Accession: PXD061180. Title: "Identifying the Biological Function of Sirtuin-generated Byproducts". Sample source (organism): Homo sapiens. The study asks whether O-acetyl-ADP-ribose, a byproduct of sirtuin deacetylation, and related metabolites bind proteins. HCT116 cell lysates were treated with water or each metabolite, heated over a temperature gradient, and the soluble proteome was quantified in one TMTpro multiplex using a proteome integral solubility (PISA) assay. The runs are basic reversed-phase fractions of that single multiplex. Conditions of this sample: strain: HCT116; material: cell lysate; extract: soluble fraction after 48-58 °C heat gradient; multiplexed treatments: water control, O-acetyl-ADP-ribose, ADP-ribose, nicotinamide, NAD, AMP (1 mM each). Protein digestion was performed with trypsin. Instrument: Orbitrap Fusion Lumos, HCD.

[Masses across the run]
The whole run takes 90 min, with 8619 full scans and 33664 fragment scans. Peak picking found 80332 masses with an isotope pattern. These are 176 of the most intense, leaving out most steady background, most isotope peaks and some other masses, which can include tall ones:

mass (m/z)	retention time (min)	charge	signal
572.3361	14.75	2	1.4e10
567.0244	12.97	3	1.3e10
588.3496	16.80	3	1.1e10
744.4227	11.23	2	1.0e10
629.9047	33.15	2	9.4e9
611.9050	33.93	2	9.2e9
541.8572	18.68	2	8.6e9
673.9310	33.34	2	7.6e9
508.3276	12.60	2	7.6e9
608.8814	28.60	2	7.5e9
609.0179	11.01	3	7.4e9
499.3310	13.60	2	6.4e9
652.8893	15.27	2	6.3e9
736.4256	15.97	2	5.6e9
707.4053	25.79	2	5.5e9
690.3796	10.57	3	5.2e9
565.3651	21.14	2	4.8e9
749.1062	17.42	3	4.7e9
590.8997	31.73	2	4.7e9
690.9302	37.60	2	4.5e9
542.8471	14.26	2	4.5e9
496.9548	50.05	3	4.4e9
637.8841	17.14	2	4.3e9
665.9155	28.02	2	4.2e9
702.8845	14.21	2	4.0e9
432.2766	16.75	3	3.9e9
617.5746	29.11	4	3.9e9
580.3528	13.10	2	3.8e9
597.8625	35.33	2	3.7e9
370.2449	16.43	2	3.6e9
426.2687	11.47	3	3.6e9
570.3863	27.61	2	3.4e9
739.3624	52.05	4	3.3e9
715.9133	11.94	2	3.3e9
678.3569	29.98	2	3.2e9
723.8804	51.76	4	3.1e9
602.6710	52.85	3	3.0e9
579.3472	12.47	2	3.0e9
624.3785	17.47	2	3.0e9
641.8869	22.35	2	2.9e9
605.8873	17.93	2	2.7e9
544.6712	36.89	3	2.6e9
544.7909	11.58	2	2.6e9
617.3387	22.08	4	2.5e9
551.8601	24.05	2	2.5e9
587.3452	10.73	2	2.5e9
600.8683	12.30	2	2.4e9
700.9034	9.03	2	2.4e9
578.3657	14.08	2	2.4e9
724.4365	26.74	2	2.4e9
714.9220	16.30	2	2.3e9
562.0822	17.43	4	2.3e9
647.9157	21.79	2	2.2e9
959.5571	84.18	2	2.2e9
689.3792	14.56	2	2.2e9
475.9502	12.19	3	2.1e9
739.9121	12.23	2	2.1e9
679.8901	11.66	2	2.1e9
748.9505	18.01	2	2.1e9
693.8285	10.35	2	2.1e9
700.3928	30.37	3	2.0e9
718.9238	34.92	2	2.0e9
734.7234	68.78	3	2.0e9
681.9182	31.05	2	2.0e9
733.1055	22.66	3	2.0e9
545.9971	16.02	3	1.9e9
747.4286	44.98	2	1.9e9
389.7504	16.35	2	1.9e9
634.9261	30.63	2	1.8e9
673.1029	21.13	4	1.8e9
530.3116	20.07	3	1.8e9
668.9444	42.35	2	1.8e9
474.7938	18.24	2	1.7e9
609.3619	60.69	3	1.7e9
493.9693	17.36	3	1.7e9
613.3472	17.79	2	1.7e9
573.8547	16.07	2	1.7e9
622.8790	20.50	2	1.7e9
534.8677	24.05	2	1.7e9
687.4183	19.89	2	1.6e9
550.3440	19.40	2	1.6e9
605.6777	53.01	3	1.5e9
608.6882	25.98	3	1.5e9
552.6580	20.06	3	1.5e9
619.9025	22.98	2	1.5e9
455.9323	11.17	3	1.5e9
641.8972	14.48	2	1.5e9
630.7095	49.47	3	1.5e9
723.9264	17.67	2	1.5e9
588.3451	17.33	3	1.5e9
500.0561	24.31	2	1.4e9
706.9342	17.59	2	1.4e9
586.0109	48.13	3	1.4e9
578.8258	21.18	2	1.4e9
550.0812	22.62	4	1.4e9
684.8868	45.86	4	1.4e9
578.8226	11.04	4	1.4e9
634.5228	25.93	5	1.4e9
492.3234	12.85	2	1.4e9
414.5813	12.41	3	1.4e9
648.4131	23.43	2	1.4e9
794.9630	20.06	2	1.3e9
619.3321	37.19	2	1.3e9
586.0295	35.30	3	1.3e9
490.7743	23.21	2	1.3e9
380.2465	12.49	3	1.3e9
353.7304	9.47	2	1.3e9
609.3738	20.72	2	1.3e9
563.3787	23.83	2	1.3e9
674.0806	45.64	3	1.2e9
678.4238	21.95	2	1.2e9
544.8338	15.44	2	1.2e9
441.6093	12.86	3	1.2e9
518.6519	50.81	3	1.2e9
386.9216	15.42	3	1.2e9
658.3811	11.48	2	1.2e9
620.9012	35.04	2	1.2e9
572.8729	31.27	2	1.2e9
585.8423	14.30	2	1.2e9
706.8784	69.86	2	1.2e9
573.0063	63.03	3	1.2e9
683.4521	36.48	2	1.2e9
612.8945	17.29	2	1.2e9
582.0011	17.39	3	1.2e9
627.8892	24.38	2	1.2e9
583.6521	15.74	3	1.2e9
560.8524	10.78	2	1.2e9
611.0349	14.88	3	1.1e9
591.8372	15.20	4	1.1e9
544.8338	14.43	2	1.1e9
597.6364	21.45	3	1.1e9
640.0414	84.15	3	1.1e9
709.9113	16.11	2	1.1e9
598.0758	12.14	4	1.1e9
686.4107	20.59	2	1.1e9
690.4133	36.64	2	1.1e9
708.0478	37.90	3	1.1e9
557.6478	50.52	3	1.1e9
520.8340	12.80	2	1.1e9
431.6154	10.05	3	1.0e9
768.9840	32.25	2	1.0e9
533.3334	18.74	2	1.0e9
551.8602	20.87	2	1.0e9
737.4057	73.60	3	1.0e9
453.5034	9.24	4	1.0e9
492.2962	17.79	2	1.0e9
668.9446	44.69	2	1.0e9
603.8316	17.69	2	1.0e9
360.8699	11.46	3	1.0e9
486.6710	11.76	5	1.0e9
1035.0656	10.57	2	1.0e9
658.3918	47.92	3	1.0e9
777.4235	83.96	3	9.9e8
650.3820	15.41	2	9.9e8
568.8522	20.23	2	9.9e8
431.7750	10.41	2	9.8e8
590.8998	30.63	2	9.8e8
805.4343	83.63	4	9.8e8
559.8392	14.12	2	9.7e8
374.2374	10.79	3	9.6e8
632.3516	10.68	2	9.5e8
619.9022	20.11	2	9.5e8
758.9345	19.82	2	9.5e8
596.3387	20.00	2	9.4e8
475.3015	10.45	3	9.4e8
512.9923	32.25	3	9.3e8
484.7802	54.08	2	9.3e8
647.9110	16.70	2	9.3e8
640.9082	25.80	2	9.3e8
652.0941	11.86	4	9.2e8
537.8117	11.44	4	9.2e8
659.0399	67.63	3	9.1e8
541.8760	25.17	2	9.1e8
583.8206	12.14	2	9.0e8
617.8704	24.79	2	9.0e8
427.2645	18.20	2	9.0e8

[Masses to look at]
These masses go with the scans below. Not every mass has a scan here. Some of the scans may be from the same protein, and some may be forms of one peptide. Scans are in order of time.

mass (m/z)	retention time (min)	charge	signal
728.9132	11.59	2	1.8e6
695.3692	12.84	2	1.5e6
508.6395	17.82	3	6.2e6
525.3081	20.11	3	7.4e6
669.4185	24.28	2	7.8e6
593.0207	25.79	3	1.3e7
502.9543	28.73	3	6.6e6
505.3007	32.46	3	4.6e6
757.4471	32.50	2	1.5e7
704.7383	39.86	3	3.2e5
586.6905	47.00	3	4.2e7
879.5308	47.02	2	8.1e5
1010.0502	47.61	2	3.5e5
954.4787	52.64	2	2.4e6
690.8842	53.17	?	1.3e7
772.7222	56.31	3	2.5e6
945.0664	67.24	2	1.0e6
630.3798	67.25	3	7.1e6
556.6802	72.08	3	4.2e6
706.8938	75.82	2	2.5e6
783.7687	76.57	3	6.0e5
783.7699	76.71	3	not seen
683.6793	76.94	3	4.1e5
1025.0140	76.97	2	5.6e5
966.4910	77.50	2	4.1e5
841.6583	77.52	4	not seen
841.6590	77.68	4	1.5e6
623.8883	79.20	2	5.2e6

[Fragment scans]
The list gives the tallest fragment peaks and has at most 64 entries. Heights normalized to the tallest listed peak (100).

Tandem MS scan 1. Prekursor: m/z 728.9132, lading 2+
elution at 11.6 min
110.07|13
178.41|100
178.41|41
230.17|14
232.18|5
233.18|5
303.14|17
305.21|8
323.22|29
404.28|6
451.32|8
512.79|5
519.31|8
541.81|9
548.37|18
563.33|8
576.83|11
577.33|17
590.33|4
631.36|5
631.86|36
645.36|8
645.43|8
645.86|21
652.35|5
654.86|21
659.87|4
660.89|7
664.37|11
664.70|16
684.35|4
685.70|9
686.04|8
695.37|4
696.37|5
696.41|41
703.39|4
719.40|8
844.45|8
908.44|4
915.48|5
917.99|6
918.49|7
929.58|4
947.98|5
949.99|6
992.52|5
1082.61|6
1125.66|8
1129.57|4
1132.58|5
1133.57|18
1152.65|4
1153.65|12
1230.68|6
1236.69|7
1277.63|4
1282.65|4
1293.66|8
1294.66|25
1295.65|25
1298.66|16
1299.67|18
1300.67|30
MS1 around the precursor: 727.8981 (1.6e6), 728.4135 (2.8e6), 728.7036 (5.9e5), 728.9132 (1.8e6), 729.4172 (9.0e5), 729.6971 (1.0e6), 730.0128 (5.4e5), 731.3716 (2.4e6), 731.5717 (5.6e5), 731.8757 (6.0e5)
Hits: not identified

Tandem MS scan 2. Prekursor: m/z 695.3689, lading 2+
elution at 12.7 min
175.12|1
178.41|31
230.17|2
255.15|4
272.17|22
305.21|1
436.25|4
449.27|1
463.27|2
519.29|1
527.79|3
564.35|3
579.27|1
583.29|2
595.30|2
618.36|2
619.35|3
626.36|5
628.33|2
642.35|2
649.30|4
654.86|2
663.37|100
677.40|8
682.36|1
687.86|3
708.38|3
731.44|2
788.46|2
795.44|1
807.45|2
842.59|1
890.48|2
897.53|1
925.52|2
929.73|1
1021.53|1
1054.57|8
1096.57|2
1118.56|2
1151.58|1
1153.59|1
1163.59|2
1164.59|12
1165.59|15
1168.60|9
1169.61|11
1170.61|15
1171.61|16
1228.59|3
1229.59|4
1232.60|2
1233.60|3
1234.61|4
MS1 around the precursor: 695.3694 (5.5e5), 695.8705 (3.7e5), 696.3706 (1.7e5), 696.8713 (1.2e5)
Hits: {"[+304.2071]-MM[+15.9949]VLGHEPR": "favoured, 80%"}
From: 26S proteasome non-ATPase regulatory subunit 14 (PSMD14, O00487), if the peptide is right
Fragment assignments: 663.37 -> p-64^2, 272.17 -> y2, 1054.57 -> b7-64, 436.25 -> b1, 255.15 -> y2-17, 708.38 -> y6, 890.48 -> y8-64, 807.45 -> y7, 788.46 -> b5-64, 925.52 -> b6-64, 1118.56 -> b7, 595.30 -> y5, 618.36 -> b3-64, 731.44 -> b4-64, 583.29 -> b2, 795.44 -> b4, 175.12 -> y1, 519.29 -> b2-64, 682.36 -> b3, 305.21 -> cleaved tag

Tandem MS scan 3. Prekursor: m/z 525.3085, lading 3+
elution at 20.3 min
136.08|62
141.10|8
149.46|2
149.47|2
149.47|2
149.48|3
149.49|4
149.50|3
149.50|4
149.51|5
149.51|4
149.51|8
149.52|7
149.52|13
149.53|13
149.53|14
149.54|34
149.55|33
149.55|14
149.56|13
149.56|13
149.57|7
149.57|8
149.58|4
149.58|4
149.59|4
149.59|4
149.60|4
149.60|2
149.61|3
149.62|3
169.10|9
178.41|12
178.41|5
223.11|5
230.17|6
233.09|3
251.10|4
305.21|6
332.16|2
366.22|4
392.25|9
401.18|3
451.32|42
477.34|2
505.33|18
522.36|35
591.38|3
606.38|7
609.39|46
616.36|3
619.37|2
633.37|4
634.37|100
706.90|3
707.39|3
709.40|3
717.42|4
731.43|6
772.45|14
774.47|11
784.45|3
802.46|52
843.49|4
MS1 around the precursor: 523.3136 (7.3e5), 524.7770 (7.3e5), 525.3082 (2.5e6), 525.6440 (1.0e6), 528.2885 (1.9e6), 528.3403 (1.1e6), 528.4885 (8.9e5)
Hits: {"[+304.2071]-SLEPAYSAK[+304.2071]": "secure, 99%"}
From: BRO1 domain-containing protein BROX (BROX, Q5VW32)
Fragment assignments: 634.37 -> b3, 136.08 -> immonium Y, 802.46 -> b5, 609.39 -> y3, 451.32 -> y1, 522.36 -> y2, 505.33 -> b2, 772.45 -> y4, 774.47 -> a5, 169.10 -> internal PA, 392.25 -> b1, 141.10 -> internal PA-28, 606.38 -> a3, 731.43 -> b4, 305.21 -> cleaved tag, 223.11 -> internal YS-28, 843.49 -> y5, 251.10 -> internal YS, 233.09 -> internal YS-18, 591.38 -> y3-18, 784.45 -> b5-18, 616.36 -> b3-18, 332.16 -> internal PAY, 477.34 -> a2

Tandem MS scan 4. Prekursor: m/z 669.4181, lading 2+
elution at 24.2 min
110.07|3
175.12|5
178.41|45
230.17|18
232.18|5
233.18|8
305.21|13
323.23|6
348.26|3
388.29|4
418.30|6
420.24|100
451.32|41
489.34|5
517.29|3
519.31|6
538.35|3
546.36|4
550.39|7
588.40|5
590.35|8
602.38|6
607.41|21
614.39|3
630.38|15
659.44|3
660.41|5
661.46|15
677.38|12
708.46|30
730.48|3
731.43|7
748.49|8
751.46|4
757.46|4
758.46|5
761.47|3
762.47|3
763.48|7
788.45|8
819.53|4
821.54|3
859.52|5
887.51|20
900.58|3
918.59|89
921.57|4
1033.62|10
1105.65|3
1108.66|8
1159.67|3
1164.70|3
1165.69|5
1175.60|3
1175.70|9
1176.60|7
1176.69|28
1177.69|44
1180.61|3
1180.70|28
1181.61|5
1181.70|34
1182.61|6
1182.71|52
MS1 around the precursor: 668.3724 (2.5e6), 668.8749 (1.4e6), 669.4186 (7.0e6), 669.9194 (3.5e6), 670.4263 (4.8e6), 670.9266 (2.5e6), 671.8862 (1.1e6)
Hits: {"[+304.2071]-DPITGVK[+304.2071]": "secure, 99%"}
From: Kelch repeat and BTB domain-containing protein 6 (KBTBD6, Q86V97) (or a close relative)
Fragment assignments: 420.24 -> b1, 918.59 -> y6, 451.32 -> y1, 708.46 -> y4, 607.41 -> y3, 887.51 -> b6, 630.38 -> b3, 305.21 -> cleaved tag, 788.45 -> b5, 731.43 -> b4, 550.39 -> y2, 602.38 -> a3, 660.41 -> p-18^2, 859.52 -> a6, 900.58 -> y6-18, 517.29 -> b2, 821.54 -> y5

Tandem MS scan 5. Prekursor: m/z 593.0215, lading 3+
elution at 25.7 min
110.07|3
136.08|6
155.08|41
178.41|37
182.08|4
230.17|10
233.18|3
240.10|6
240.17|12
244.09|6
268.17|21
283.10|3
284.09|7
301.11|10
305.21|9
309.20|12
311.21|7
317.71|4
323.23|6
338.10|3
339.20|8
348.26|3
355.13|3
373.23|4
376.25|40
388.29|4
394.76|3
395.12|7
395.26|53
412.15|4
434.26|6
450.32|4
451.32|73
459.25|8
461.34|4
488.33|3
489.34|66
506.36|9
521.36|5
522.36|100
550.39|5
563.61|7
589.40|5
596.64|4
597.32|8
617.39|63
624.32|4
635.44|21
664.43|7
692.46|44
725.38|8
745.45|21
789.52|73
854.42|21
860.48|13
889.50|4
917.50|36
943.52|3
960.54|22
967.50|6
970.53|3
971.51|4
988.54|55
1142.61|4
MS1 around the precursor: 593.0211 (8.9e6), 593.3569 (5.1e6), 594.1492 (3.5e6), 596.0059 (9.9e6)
Hits: {"[+304.2071]-ALQQN[+0.9840]GAPGIAK[+304.2071]": "secure, 99%"}
From: Very long chain fatty acid elongase 1 (ELOVL1, Q9BW60)
Fragment assignments: 522.36 -> y2, 451.32 -> y1, 789.52 -> y5, 489.34 -> b2, 617.39 -> b3, 988.54 -> b7, 395.26 -> y5^2, 692.46 -> y4, 155.08 -> internal PG, 376.25 -> b1, 917.50 -> b6, 960.54 -> a7, 268.17 -> internal PGI, 635.44 -> y3, 745.45 -> b4, 860.48 -> b5, 301.11 -> internal QN[+0.9840]G, 305.21 -> cleaved tag, 339.20 -> internal APGI, 244.09 -> internal QN[+0.9840], 589.40 -> a3, 971.51 -> b7-17, 889.50 -> a6, 461.34 -> a2, 1142.61 -> b9, 970.53 -> b7-18, 348.26 -> a1

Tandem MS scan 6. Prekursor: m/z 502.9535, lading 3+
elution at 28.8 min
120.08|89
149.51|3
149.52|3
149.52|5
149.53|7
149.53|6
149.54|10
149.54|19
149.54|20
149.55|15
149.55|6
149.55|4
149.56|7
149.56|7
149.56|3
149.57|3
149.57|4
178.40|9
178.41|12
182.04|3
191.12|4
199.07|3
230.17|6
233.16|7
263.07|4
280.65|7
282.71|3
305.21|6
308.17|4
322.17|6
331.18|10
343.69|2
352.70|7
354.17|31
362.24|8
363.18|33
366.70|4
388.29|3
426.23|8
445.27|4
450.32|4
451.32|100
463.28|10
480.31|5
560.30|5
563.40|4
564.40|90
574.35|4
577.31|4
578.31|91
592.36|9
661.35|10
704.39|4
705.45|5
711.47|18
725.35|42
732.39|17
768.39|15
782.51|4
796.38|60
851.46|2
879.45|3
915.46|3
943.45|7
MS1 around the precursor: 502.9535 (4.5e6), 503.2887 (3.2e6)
Hits: {"[+304.2071]-GTDM[+15.9949]AFLK[+304.2071]": "secure, 99%"}
From: rRNA N(6)-adenosine-methyltransferase METTL5 (METTL5, Q9NRN9)
Fragment assignments: 451.32 -> y1, 578.31 -> b3, 564.40 -> y2, 120.08 -> immonium F, 796.38 -> b5, 725.35 -> b4, 711.47 -> y3, 732.39 -> b5-64, 768.39 -> a5, 463.28 -> b2, 661.35 -> b4-64, 362.24 -> b1, 943.45 -> b6, 305.21 -> cleaved tag, 560.30 -> b3-18, 782.51 -> y4, 263.07 -> internal DM[+15.9949], 445.27 -> b2-18, 879.45 -> b6-64, 282.71 -> y2^2, 915.46 -> a6

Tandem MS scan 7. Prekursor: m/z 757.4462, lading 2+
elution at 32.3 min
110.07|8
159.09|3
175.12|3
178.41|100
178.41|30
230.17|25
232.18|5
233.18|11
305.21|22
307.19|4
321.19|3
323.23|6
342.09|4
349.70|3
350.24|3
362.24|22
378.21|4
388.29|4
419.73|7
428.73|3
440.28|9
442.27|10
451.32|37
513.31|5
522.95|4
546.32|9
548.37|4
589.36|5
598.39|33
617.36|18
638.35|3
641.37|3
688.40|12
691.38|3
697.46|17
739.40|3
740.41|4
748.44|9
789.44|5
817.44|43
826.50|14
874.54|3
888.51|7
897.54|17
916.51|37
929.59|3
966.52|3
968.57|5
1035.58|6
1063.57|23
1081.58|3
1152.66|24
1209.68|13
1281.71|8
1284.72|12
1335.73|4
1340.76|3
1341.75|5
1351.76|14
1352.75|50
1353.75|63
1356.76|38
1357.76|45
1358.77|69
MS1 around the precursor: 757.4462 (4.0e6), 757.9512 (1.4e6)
Hits: {"[+304.2071]-GPSAAEVFK[+304.2071]": "secure, 99%"}
From: Kelch repeat and BTB domain-containing protein 6 (KBTBD6, Q86V97) (or a close relative)
Fragment assignments: 817.44 -> b6, 451.32 -> y1, 916.51 -> b7, 598.39 -> y2, 1152.66 -> y8, 1063.57 -> b8, 362.24 -> b1, 305.21 -> cleaved tag, 617.36 -> b4, 897.54 -> y5, 697.46 -> y3, 826.50 -> y4, 688.40 -> b5, 546.32 -> b3, 748.44 -> p-18^2, 888.51 -> a7, 1035.58 -> a8, 968.57 -> y6, 589.36 -> a4, 789.44 -> a6

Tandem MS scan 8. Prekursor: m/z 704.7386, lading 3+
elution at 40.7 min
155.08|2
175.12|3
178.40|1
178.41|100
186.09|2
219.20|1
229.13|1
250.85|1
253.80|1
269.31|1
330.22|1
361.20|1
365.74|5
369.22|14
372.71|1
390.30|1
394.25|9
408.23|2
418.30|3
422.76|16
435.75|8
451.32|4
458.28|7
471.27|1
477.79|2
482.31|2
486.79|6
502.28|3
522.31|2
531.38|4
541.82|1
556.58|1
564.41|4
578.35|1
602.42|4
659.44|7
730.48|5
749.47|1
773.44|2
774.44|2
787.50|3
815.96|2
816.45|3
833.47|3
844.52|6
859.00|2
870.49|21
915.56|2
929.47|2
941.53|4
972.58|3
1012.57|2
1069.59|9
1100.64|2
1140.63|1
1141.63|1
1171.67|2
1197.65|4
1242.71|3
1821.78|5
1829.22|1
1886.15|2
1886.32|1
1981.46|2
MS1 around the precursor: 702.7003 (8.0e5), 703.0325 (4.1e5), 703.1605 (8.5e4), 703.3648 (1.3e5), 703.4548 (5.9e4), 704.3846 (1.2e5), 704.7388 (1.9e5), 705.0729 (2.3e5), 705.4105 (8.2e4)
Hits: {"[+304.2071]-LLAGAGGAGAGAAPGPHLPPR": "secure, 99%"}
From: Ubiquitin-conjugating enzyme E2 Q1 (UBE2Q1, Q7Z7E8)
Fragment assignments: 870.49 -> y8, 369.22 -> y3, 1069.59 -> y11, 435.75 -> y8^2, 659.44 -> b4, 844.52 -> b7, 730.48 -> b5, 1197.65 -> y13, 941.53 -> y9, 531.38 -> b2, 602.42 -> b3, 1242.71 -> b13, 972.58 -> b9, 502.28 -> internal PGPHL, 418.30 -> b1, 175.12 -> y1, 816.45 -> b17^2+i, 787.50 -> b6, 1100.64 -> b11, 1171.67 -> b12, 915.56 -> b8, 1012.57 -> y10, 482.31 -> y4, 815.96 -> b17^2, 773.44 -> y7, 186.09 -> internal GAG, 1141.63 -> y12+i, 471.27 -> y9^2, 1140.63 -> y12, 390.30 -> a1

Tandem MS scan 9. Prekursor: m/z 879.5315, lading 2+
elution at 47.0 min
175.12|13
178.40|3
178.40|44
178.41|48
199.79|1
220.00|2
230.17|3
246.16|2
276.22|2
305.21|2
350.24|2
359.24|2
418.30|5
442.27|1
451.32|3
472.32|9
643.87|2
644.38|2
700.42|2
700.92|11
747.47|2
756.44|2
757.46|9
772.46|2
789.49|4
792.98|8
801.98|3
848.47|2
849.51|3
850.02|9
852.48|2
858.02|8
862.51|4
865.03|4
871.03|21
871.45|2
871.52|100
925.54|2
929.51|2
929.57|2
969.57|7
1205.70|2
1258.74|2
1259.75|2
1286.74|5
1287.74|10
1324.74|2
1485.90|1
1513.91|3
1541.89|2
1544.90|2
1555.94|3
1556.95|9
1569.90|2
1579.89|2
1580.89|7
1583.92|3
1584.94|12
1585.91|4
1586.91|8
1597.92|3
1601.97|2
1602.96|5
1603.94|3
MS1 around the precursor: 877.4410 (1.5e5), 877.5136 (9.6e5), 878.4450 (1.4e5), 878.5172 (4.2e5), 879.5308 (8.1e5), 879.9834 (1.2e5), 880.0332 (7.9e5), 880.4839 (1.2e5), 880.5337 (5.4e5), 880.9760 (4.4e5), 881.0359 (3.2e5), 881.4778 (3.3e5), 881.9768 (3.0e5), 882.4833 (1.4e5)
Hits: {"[+304.2071]-LSQRPTVAELLAR": "secure, 99%"}
From: Phosphatase and actin regulator 4 (PHACTR4, Q8IZ21)
Fragment assignments: 871.03 -> p-17^2, 175.12 -> y1, 472.32 -> y4, 969.57 -> y9, 418.30 -> b1, 1286.74 -> b9, 789.49 -> b4, 305.21 -> cleaved tag, 1259.75 -> a9+i, 644.38 -> b9^2+i, 1258.74 -> a9, 643.87 -> b9^2, 359.24 -> y3, 700.42 -> b10^2, 772.46 -> b4-17, 246.16 -> y2

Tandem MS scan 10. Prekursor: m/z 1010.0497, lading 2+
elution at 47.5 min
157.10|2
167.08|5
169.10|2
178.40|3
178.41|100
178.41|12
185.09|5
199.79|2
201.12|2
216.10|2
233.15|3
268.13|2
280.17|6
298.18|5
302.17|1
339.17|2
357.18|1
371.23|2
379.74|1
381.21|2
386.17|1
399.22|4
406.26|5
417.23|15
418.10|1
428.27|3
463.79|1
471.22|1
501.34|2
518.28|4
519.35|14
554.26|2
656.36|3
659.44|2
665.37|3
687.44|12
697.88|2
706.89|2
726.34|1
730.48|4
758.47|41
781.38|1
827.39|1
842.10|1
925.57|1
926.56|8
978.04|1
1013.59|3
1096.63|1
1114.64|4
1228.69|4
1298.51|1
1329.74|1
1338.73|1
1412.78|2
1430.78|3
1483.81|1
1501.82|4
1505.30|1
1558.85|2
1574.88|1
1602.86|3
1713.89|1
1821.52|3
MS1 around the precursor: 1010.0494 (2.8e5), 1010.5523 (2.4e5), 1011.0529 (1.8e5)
Hits: {"[+304.2071]-TLPAAPASTNTTATPSLT": "secure, 99%"}
From: Phosphatase and actin regulator 4 (PHACTR4, Q8IZ21)
Fragment assignments: 758.47 -> b5, 417.23 -> y4, 519.35 -> b2, 687.44 -> b4, 926.56 -> b7, 280.17 -> internal PSL-18, 406.26 -> b1, 298.18 -> internal PSL, 730.48 -> a5, 399.22 -> y4-18, 1114.64 -> b9, 518.28 -> y5, 1501.82 -> b13, 1228.69 -> b10, 1013.59 -> b8, 1430.78 -> b12, 1602.86 -> b14, 233.15 -> y2, 659.44 -> a4, 1412.78 -> b12-18, 501.34 -> b2-18, 302.17 -> y3-18, 471.22 -> internal PASTN, 1096.63 -> b9-18, 357.18 -> internal PAST, 1483.81 -> b13-18, 1329.74 -> b11

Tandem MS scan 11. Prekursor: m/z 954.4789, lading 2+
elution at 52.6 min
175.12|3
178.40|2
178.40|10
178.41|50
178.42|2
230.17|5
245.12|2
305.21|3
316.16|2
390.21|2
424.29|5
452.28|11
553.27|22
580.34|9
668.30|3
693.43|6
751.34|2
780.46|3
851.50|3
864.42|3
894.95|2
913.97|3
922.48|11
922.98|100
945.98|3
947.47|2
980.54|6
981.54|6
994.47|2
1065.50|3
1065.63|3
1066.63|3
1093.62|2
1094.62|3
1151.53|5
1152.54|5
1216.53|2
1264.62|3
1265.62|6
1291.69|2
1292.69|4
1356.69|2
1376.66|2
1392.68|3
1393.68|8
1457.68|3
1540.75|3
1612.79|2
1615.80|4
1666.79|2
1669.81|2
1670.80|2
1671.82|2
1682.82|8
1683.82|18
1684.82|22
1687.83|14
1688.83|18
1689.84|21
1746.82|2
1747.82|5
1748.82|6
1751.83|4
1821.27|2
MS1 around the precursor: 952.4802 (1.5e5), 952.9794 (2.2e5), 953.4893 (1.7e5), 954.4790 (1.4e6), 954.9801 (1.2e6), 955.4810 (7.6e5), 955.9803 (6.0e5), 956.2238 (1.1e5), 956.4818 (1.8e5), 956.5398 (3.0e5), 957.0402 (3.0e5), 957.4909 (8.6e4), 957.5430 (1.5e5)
Hits: {"[+304.2071]-FQLSAEIM[+15.9949]DYQSR": "secure, 99%"}
From: FYVE and coiled-coil domain-containing protein 1 (FYCO1, Q9BQS8)
Fragment assignments: 553.27 -> y4, 452.28 -> b1, 922.48 -> p-64^2, 580.34 -> b2, 981.54 -> b6+i, 693.43 -> b3, 980.54 -> b6, 1152.54 -> y10-64+i, 1151.53 -> y10-64, 424.29 -> a1, 175.12 -> y1, 305.21 -> cleaved tag, 780.46 -> b4, 1066.63 -> a7+i, 851.50 -> b5, 864.42 -> y7-64, 1264.62 -> y11-64, 1392.68 -> y12-64, 1094.62 -> b7+i, 1065.63 -> a7, 668.30 -> y5, 1093.62 -> b7, 751.34 -> y6-64, 1291.69 -> b9-64, 245.12 -> y2-17, 390.21 -> y3

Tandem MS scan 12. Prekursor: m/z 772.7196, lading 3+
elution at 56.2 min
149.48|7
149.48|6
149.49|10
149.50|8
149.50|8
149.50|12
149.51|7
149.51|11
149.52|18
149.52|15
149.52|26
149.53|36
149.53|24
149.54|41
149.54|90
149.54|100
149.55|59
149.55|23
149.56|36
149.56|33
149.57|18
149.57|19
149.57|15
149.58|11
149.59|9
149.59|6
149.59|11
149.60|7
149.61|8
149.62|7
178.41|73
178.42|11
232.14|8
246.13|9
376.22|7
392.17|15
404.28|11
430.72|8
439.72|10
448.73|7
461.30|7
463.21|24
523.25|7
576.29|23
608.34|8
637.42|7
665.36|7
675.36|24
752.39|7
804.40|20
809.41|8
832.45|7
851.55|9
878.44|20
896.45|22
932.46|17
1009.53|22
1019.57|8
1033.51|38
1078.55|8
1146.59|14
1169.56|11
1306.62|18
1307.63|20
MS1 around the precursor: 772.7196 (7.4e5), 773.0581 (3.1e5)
Hits: none found

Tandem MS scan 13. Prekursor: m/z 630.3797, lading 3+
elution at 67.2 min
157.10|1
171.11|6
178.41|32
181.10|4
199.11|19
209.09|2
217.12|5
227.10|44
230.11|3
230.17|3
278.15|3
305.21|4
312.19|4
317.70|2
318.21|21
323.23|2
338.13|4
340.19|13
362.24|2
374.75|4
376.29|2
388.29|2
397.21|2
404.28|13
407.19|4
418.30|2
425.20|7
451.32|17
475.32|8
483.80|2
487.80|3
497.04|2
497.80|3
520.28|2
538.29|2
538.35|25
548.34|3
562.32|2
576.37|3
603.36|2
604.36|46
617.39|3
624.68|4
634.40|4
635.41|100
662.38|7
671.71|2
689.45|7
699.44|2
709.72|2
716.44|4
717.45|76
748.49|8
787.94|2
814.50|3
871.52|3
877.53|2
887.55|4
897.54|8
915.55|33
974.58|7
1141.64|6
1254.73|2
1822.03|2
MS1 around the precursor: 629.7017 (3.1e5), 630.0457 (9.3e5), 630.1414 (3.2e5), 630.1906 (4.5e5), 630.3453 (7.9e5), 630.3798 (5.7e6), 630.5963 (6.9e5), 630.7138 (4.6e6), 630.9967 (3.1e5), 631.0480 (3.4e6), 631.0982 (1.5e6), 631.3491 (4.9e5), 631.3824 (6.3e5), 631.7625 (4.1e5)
Hits: {"[+304.2071]-VAELPTPELPSK[+304.2071]": "secure, 99%"}
From: Cryptochrome-2 (CRY2, Q49AN0)
Fragment assignments: 635.41 -> y3, 717.45 -> b4, 604.36 -> b3, 227.10 -> internal PE, 915.55 -> b6, 538.35 -> y2, 318.21 -> y3^2, 199.11 -> internal PT, 451.32 -> y1, 404.28 -> b1, 340.19 -> internal ELP, 897.54 -> b6-18, 475.32 -> b2, 748.49 -> y4, 974.58 -> y6, 425.20 -> internal PTPE, 689.45 -> a4, 1141.64 -> b8, 171.11 -> internal PT-28, 374.75 -> y4^2, 887.55 -> a6, 181.10 -> internal PT-18, 312.19 -> internal LPT, 305.21 -> cleaved tag, 814.50 -> b5, 487.80 -> y6^2, 576.37 -> a3, 617.39 -> y3-18, 877.53 -> y5, 699.44 -> b4-18, 376.29 -> a1, 1254.73 -> b9, 538.29 -> internal PTPEL, 209.09 -> internal PE-18

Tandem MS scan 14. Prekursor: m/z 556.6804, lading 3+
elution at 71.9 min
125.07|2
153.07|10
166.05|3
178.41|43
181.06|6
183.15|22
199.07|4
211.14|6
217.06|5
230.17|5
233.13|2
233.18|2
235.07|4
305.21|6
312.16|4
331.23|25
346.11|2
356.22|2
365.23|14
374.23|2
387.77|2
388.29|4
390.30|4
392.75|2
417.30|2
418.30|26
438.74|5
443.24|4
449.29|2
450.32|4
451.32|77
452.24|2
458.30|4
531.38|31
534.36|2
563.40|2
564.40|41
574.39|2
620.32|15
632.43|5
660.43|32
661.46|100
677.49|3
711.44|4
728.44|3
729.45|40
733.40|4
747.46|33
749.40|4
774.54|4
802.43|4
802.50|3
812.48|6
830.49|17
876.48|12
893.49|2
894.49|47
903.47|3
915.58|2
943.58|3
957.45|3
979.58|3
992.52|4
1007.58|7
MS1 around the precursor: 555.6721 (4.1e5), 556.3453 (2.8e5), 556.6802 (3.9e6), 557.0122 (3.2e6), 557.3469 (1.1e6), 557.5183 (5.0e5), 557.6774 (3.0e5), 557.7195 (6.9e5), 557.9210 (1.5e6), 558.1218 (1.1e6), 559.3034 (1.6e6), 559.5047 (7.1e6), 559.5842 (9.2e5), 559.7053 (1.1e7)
Hits: {"[+304.2071]-LLESM[+15.9949]IPIK[+304.2071]": "secure, 99%"}
From: Protein YIPF3 (YIPF3, Q9GZM5)
Fragment assignments: 661.46 -> y3, 451.32 -> y1, 894.49 -> b5, 564.40 -> y2, 729.45 -> b4-18, 747.46 -> b4, 660.43 -> b3, 531.38 -> b2, 418.30 -> b1, 331.23 -> y3^2, 183.15 -> internal IP-28, 830.49 -> b5-64, 876.48 -> b5-18, 1007.58 -> b6, 211.14 -> internal IP, 305.21 -> cleaved tag, 632.43 -> a3, 217.06 -> internal SM[+15.9949]-18, 235.07 -> internal SM[+15.9949], 390.30 -> a1, 774.54 -> y4, 943.58 -> b6-64, 979.58 -> a6, 387.77 -> y4^2

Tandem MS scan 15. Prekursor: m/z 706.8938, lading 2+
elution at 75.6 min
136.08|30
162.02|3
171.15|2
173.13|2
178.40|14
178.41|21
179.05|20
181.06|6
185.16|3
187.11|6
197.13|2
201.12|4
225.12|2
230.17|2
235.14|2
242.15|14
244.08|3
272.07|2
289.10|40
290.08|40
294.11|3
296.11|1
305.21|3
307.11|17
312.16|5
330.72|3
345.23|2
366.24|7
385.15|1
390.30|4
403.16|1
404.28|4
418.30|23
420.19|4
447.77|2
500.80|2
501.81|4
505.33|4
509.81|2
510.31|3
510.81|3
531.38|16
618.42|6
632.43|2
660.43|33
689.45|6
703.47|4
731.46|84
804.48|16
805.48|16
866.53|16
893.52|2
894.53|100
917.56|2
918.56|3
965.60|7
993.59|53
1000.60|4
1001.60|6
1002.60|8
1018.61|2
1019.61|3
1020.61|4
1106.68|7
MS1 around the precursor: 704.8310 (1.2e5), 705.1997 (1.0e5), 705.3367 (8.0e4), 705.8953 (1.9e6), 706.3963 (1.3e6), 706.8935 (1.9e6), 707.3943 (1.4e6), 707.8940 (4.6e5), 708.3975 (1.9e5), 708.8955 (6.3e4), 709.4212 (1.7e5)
Hits: {"[+304.2071]-LIEAYVIQC[+57.0215]": "secure, 99%"}
From: BRO1 domain-containing protein BROX (BROX, Q5VW32)
Fragment assignments: 894.53 -> b5, 731.46 -> b4, 993.59 -> b6, 290.08 -> y2-17, 289.10 -> y2-18, 660.43 -> b3, 136.08 -> immonium Y, 418.30 -> b1, 179.05 -> y1, 307.11 -> y2, 866.53 -> a5, 531.38 -> b2, 242.15 -> internal IQ, 965.60 -> a6, 1106.68 -> b7, 390.30 -> a1, 703.47 -> a4, 420.19 -> y3, 305.21 -> cleaved tag, 632.43 -> a3, 403.16 -> y3-17

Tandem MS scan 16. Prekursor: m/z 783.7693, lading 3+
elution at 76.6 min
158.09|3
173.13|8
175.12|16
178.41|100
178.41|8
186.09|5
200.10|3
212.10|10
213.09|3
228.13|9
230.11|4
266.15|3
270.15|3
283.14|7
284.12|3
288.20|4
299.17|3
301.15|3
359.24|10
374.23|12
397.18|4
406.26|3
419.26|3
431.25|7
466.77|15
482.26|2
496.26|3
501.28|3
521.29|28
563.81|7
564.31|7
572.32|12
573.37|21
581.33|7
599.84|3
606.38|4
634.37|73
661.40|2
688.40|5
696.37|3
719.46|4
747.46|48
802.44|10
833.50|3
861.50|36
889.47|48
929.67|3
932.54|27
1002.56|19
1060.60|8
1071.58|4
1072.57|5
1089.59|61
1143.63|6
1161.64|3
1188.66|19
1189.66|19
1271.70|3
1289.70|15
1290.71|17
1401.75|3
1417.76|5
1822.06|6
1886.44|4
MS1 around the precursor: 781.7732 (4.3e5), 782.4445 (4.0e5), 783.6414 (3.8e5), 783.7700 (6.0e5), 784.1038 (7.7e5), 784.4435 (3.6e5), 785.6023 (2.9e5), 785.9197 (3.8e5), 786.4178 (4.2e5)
Hits: {"[+304.2071]-TDILNAQTVSLSNDTIAIR": "secure, 99%"}
From: Isoform IFT80-L of Intraflagellar transport protein 80 homolog (IFT80, Q9P2H3-3) (or a close relative)
Fragment assignments: 634.37 -> b3, 1089.59 -> y10, 889.47 -> y8, 747.46 -> b4, 861.50 -> b5, 521.29 -> b2, 932.54 -> b6, 573.37 -> y5, 1189.66 -> y11+i, 1002.56 -> y9, 1188.66 -> y11, 1290.71 -> y12+i, 175.12 -> y1, 1289.70 -> y12, 212.10 -> internal QT-18, 359.24 -> y3, 802.44 -> y7, 228.13 -> internal LN, 1060.60 -> b7, 283.14 -> internal AQT-18, 1143.63 -> b8-18, 186.09 -> internal NA, 1072.57 -> y10-17, 688.40 -> y6, 1417.76 -> y13, 606.38 -> a3, 1071.58 -> y10-18, 719.46 -> a4, 230.11 -> internal QT, 288.20 -> y2, 1161.64 -> b8, 406.26 -> b1, 833.50 -> a5, 200.10 -> internal AQ, 1271.70 -> y12-18, 299.17 -> internal LNA, 158.09 -> y1-17, 301.15 -> internal AQT

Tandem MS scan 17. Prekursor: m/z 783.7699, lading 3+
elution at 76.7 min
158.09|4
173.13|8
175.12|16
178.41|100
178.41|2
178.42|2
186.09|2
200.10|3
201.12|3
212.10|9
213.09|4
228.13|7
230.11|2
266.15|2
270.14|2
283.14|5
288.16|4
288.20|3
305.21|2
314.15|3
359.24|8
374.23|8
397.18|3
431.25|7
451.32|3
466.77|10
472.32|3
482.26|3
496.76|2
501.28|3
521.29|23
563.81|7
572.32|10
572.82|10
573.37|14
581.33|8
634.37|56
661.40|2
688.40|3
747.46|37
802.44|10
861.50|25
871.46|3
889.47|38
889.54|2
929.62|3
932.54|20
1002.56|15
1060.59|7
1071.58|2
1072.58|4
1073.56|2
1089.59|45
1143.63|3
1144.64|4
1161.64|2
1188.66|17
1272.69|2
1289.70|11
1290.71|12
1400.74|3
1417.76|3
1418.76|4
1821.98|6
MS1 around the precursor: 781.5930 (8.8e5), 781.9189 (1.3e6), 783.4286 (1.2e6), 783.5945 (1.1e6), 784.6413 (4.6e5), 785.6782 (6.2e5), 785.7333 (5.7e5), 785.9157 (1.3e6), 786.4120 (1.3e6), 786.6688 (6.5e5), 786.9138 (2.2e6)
The same precursor as scan 16 and at about the same time. The peaks in common include that scan's y6, y7, y8, y9, y10, y11, y12 and y13.
Hits: {"[+304.2071]-TDILNAQTVSLSNDTIAIR": "secure, 99%"}
From: Isoform IFT80-L of Intraflagellar transport protein 80 homolog (IFT80, Q9P2H3-3) (or a close relative)
Fragment assignments: 634.37 -> b3, 1089.59 -> y10, 889.47 -> y8, 747.46 -> b4, 861.50 -> b5, 521.29 -> b2, 932.54 -> b6, 1188.66 -> y11, 175.12 -> y1, 1002.56 -> y9, 573.37 -> y5, 1290.71 -> y12+i, 1289.70 -> y12, 802.44 -> y7, 212.10 -> internal QT-18, 359.24 -> y3, 173.13 -> internal TV-28, 228.13 -> internal LN, 1060.59 -> b7, 158.09 -> y1-17, 1418.76 -> y13+i, 288.16 -> internal TVS, 1144.64 -> b8-18+i, 688.40 -> y6, 200.10 -> internal AQ, 1143.63 -> b8-18, 288.20 -> y2, 1417.76 -> y13, 472.32 -> y4, 871.46 -> y8-18, 314.15 -> internal NAQ, 201.12 -> internal TV, 1400.74 -> y13-17, 1161.64 -> b8, 270.14 -> internal TVS-18, 186.09 -> internal NA, 1071.58 -> y10-18, 230.11 -> internal QT, 1272.69 -> y12-17, 305.21 -> cleaved tag

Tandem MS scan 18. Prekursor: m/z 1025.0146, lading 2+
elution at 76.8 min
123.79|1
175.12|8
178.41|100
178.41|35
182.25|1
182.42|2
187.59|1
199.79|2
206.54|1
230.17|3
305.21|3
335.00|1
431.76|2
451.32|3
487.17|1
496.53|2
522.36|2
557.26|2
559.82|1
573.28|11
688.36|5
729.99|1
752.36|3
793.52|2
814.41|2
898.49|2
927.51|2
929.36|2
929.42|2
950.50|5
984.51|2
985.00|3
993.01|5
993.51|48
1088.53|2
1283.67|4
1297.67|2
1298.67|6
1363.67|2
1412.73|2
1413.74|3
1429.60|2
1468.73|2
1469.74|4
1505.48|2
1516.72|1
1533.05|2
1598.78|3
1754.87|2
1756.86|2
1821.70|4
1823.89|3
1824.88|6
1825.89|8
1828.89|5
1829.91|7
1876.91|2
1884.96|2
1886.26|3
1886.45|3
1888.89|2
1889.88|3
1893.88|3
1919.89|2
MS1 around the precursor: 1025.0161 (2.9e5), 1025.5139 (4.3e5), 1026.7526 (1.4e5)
Hits: {"[+304.2071]-M[+15.9949]EGNPIC[+57.0215]IQIPWDR": "probable, 90%"}
From: Cryptochrome-2 (CRY2, Q49AN0)
Fragment assignments: 573.28 -> y4, 175.12 -> y1, 993.01 -> p-64^2, 688.36 -> b4-64, 1469.74 -> y12+i, 305.21 -> cleaved tag, 752.36 -> b4, 1468.73 -> y12, 1297.67 -> y10, 927.51 -> y7, 1363.67 -> b9, 814.41 -> y6, 898.49 -> b6-64

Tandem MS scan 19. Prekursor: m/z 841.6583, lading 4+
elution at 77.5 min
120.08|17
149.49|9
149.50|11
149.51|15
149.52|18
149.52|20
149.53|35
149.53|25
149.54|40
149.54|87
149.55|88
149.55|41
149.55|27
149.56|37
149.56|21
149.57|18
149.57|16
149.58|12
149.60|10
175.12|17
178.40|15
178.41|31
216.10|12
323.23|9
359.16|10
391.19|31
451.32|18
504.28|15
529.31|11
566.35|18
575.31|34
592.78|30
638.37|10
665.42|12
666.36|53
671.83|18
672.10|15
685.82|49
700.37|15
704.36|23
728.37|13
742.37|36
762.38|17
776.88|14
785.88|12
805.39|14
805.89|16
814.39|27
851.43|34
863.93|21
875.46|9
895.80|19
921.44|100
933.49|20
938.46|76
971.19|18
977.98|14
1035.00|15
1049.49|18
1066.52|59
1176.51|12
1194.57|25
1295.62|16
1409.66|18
Hits: {"[+304.2071]-HSHPGFGC[+57.0215]WLSGVDINTQQSFEALSER": "secure, 99%"}
From: 26S proteasome non-ATPase regulatory subunit 14 (PSMD14, O00487)
Fragment assignments: 921.44 -> b14^2, 938.46 -> y8, 1066.52 -> y9, 666.36 -> b3, 685.82 -> b9^2, 742.37 -> b10^2, 575.31 -> y5, 851.43 -> y7, 391.19 -> y3, 592.78 -> b8^2, 814.39 -> b12^2, 1194.57 -> y10, 704.36 -> y6, 863.93 -> b13^2, 1409.66 -> y12, 1049.49 -> y9-17, 120.08 -> immonium F, 175.12 -> y1, 805.89 -> b12-18^2+i, 1295.62 -> y11, 1035.00 -> b16^2, 504.28 -> y4, 977.98 -> b15^2, 805.39 -> b12-18^2, 776.88 -> b11-18^2, 216.10 -> internal NT, 785.88 -> b11^2, 529.31 -> b2, 359.16 -> internal SGVD, 638.37 -> a3

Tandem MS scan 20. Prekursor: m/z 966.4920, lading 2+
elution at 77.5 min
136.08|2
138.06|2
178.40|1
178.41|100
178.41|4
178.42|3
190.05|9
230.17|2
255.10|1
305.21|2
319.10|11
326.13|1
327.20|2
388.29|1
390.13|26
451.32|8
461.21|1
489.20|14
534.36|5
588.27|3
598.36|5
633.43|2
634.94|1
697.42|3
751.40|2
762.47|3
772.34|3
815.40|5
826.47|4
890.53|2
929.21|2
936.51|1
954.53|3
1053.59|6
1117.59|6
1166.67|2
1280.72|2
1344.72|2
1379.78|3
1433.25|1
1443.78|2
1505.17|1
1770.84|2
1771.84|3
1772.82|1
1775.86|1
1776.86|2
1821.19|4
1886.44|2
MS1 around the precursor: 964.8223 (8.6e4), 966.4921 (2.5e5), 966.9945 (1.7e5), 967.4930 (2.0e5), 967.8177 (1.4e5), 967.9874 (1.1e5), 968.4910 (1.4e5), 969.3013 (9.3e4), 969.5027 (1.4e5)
Hits: {"[+42.0106]-M[+15.9949]EAVVNLYQEVM[+15.9949]K[+304.2071]": "secure, 99%"}
From: Very long chain fatty acid elongase 1 (ELOVL1, Q9BW60)
Fragment assignments: 390.13 -> b3, 489.20 -> b4, 319.10 -> b2, 190.05 -> b1, 451.32 -> y1, 1117.59 -> y6, 1053.59 -> y6-64, 815.40 -> b7, 598.36 -> y2, 534.36 -> y2-64, 826.47 -> y4, 697.42 -> y3, 954.53 -> y5, 762.47 -> y4-64, 588.27 -> b5, 1379.78 -> y9-64, 1344.72 -> y8, 890.53 -> y5-64, 305.21 -> cleaved tag, 633.43 -> y3-64, 1280.72 -> y8-64, 751.40 -> b7-64, 1166.67 -> y7-64, 1443.78 -> y9, 136.08 -> immonium Y, 327.20 -> internal VNL, 326.13 -> b3-64, 255.10 -> b2-64, 461.21 -> a4, 936.51 -> y5-18

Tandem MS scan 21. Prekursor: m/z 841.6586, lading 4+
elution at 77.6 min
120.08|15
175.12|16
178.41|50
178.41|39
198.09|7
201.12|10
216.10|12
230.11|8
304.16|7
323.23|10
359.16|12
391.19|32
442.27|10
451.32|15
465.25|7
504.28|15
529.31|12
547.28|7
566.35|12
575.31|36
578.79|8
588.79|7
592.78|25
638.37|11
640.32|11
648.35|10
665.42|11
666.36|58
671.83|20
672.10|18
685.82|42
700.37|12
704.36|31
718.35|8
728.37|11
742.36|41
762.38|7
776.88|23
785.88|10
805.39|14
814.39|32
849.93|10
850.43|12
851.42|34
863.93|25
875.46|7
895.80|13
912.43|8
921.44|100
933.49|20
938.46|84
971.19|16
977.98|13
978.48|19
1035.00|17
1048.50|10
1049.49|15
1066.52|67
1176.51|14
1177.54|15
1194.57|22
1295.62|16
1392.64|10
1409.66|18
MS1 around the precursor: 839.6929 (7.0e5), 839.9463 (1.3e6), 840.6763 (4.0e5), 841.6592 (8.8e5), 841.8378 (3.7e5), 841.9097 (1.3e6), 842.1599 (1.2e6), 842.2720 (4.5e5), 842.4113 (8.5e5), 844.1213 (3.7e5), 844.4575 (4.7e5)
Same precursor as scan 19 and at about the same time. Shared peaks include that scan's y5, y6, y7, y8, y9, y10, y11 and y12.
Hits: {"[+304.2071]-HSHPGFGC[+57.0215]WLSGVDINTQQSFEALSER": "secure, 99%"}
From: 26S proteasome non-ATPase regulatory subunit 14 (PSMD14, O00487)
Fragment assignments: 921.44 -> b14^2, 938.46 -> y8, 1066.52 -> y9, 666.36 -> b3, 685.82 -> b9^2, 742.36 -> b10^2, 575.31 -> y5, 851.42 -> y7, 391.19 -> y3, 814.39 -> b12^2, 704.36 -> y6, 863.93 -> b13^2, 592.78 -> b8^2, 776.88 -> b11-18^2, 1194.57 -> y10, 978.48 -> b15^2+i, 1409.66 -> y12, 1035.00 -> b16^2, 1295.62 -> y11, 175.12 -> y1, 504.28 -> y4, 120.08 -> immonium F, 1049.49 -> y9-17, 1177.54 -> y10-17, 805.39 -> b12-18^2, 977.98 -> b15^2, 529.31 -> b2, 216.10 -> internal NT, 359.16 -> internal SGVD, 638.37 -> a3, 201.12 -> internal LS, 1392.64 -> y12-17, 648.35 -> b3-18, 1048.50 -> y9-18, 442.27 -> b1, 785.88 -> b11^2, 230.11 -> internal TQ, 912.43 -> b14-18^2, 588.79 -> y10-18^2, 198.09 -> internal NT-18, 304.16 -> y2

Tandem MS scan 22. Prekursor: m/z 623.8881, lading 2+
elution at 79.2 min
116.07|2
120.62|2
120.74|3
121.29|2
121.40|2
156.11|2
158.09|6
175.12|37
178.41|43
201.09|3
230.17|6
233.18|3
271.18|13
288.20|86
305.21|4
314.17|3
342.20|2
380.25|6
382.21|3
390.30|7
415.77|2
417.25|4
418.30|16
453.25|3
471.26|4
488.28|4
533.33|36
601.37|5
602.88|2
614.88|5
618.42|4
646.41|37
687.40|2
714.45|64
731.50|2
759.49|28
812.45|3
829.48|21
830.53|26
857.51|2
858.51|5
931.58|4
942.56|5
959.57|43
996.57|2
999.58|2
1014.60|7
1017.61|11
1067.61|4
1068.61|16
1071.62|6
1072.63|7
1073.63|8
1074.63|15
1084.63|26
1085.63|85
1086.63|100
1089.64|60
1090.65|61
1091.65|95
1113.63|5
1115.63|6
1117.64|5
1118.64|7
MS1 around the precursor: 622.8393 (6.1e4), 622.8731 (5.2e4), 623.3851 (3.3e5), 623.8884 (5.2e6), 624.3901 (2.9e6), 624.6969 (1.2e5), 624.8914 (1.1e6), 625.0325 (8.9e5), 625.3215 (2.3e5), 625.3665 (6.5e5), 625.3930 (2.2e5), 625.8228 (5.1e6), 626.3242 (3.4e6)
Hits: {"[+304.2071]-IDIIAELR": "secure, 99%"}
From: rRNA N(6)-adenosine-methyltransferase METTL5 (METTL5, Q9NRN9)
Fragment assignments: 288.20 -> y2, 714.45 -> y6, 959.57 -> b6, 646.41 -> b3, 175.12 -> y1, 533.33 -> b2, 759.49 -> b4, 830.53 -> b5, 829.48 -> y7, 418.30 -> b1, 271.18 -> y2-17, 390.30 -> a1, 158.09 -> y1-17, 601.37 -> y5, 614.88 -> p-18^2, 488.28 -> y4, 618.42 -> a3, 305.21 -> cleaved tag, 931.58 -> a6, 471.26 -> y4-17, 417.25 -> y3, 201.09 -> internal AE, 314.17 -> internal IAE, 812.45 -> y7-17, 731.50 -> a4, 342.20 -> internal DII

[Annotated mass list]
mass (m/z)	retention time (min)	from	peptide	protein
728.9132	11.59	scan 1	unknown	-
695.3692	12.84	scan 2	[+304.2071]-MM[+15.9949]VLGHEPR (uncertain)	PSMD14, if the peptide is right
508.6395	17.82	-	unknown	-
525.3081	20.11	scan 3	[+304.2071]-SLEPAYSAK[+304.2071]	BROX
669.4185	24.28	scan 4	[+304.2071]-DPITGVK[+304.2071]	KBTBD6 (or a close relative)
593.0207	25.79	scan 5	[+304.2071]-ALQQN[+0.9840]GAPGIAK[+304.2071]	ELOVL1
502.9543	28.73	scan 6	[+304.2071]-GTDM[+15.9949]AFLK[+304.2071]	METTL5
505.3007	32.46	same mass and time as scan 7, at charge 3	[+304.2071]-GPSAAEVFK[+304.2071]	KBTBD6 (or a close relative)
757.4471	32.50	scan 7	[+304.2071]-GPSAAEVFK[+304.2071]	KBTBD6 (or a close relative)
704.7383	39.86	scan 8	[+304.2071]-LLAGAGGAGAGAAPGPHLPPR	UBE2Q1
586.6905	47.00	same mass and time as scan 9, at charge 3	[+304.2071]-LSQRPTVAELLAR	PHACTR4
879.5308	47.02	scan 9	[+304.2071]-LSQRPTVAELLAR	PHACTR4
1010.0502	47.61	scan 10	[+304.2071]-TLPAAPASTNTTATPSLT	PHACTR4
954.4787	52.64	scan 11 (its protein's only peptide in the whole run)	[+304.2071]-FQLSAEIM[+15.9949]DYQSR	FYCO1 (rests on one peptide)
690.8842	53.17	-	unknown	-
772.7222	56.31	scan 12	unknown	-
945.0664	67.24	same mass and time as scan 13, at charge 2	[+304.2071]-VAELPTPELPSK[+304.2071]	CRY2
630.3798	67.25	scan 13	[+304.2071]-VAELPTPELPSK[+304.2071]	CRY2
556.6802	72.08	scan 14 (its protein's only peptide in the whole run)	[+304.2071]-LLESM[+15.9949]IPIK[+304.2071]	YIPF3 (rests on one peptide)
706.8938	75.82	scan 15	[+304.2071]-LIEAYVIQC[+57.0215]	BROX
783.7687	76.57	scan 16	[+304.2071]-TDILNAQTVSLSNDTIAIR	IFT80 (or a close relative)
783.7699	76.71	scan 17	[+304.2071]-TDILNAQTVSLSNDTIAIR	IFT80 (or a close relative)
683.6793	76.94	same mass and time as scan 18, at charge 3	[+304.2071]-M[+15.9949]EGNPIC[+57.0215]IQIPWDR	CRY2
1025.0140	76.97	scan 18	[+304.2071]-M[+15.9949]EGNPIC[+57.0215]IQIPWDR	CRY2
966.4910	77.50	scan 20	[+42.0106]-M[+15.9949]EAVVNLYQEVM[+15.9949]K[+304.2071]	ELOVL1
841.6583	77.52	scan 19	[+304.2071]-HSHPGFGC[+57.0215]WLSGVDINTQQSFEALSER	PSMD14
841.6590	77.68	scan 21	[+304.2071]-HSHPGFGC[+57.0215]WLSGVDINTQQSFEALSER	PSMD14
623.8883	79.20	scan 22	[+304.2071]-IDIIAELR	METTL5

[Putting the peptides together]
- Scans 3 and 15: 2 peptides of BRO1 domain-containing protein BROX (BROX, Q5VW32). These scans cover residues 179-187 and 229-237 of its 411 residues.
- Scans 4 and 7: 2 peptides of Kelch repeat and BTB domain-containing protein 6 (KBTBD6, Q86V97). These scans cover residues 255-263 and 444-450 of its 674 residues. Each could also come from a close relative.
- Scans 5 and 20: 2 peptides of Very long chain fatty acid elongase 1 (ELOVL1, Q9BW60). These scans cover residues 1-13 and 264-275 of its 279 residues.
- Scans 6 and 22: 2 peptides of rRNA N(6)-adenosine-methyltransferase METTL5 (METTL5, Q9NRN9). These scans cover residues 136-143 and 176-183 of its 209 residues.
- Scans 9 and 10: 2 peptides of Phosphatase and actin regulator 4 (PHACTR4, Q8IZ21). These scans cover residues 233-250 and 627-639 of its 702 residues.
- Scans 13 and 18: 2 peptides of Cryptochrome-2 (CRY2, Q49AN0). These scans cover residues 328-341 and 580-591 of its 593 residues.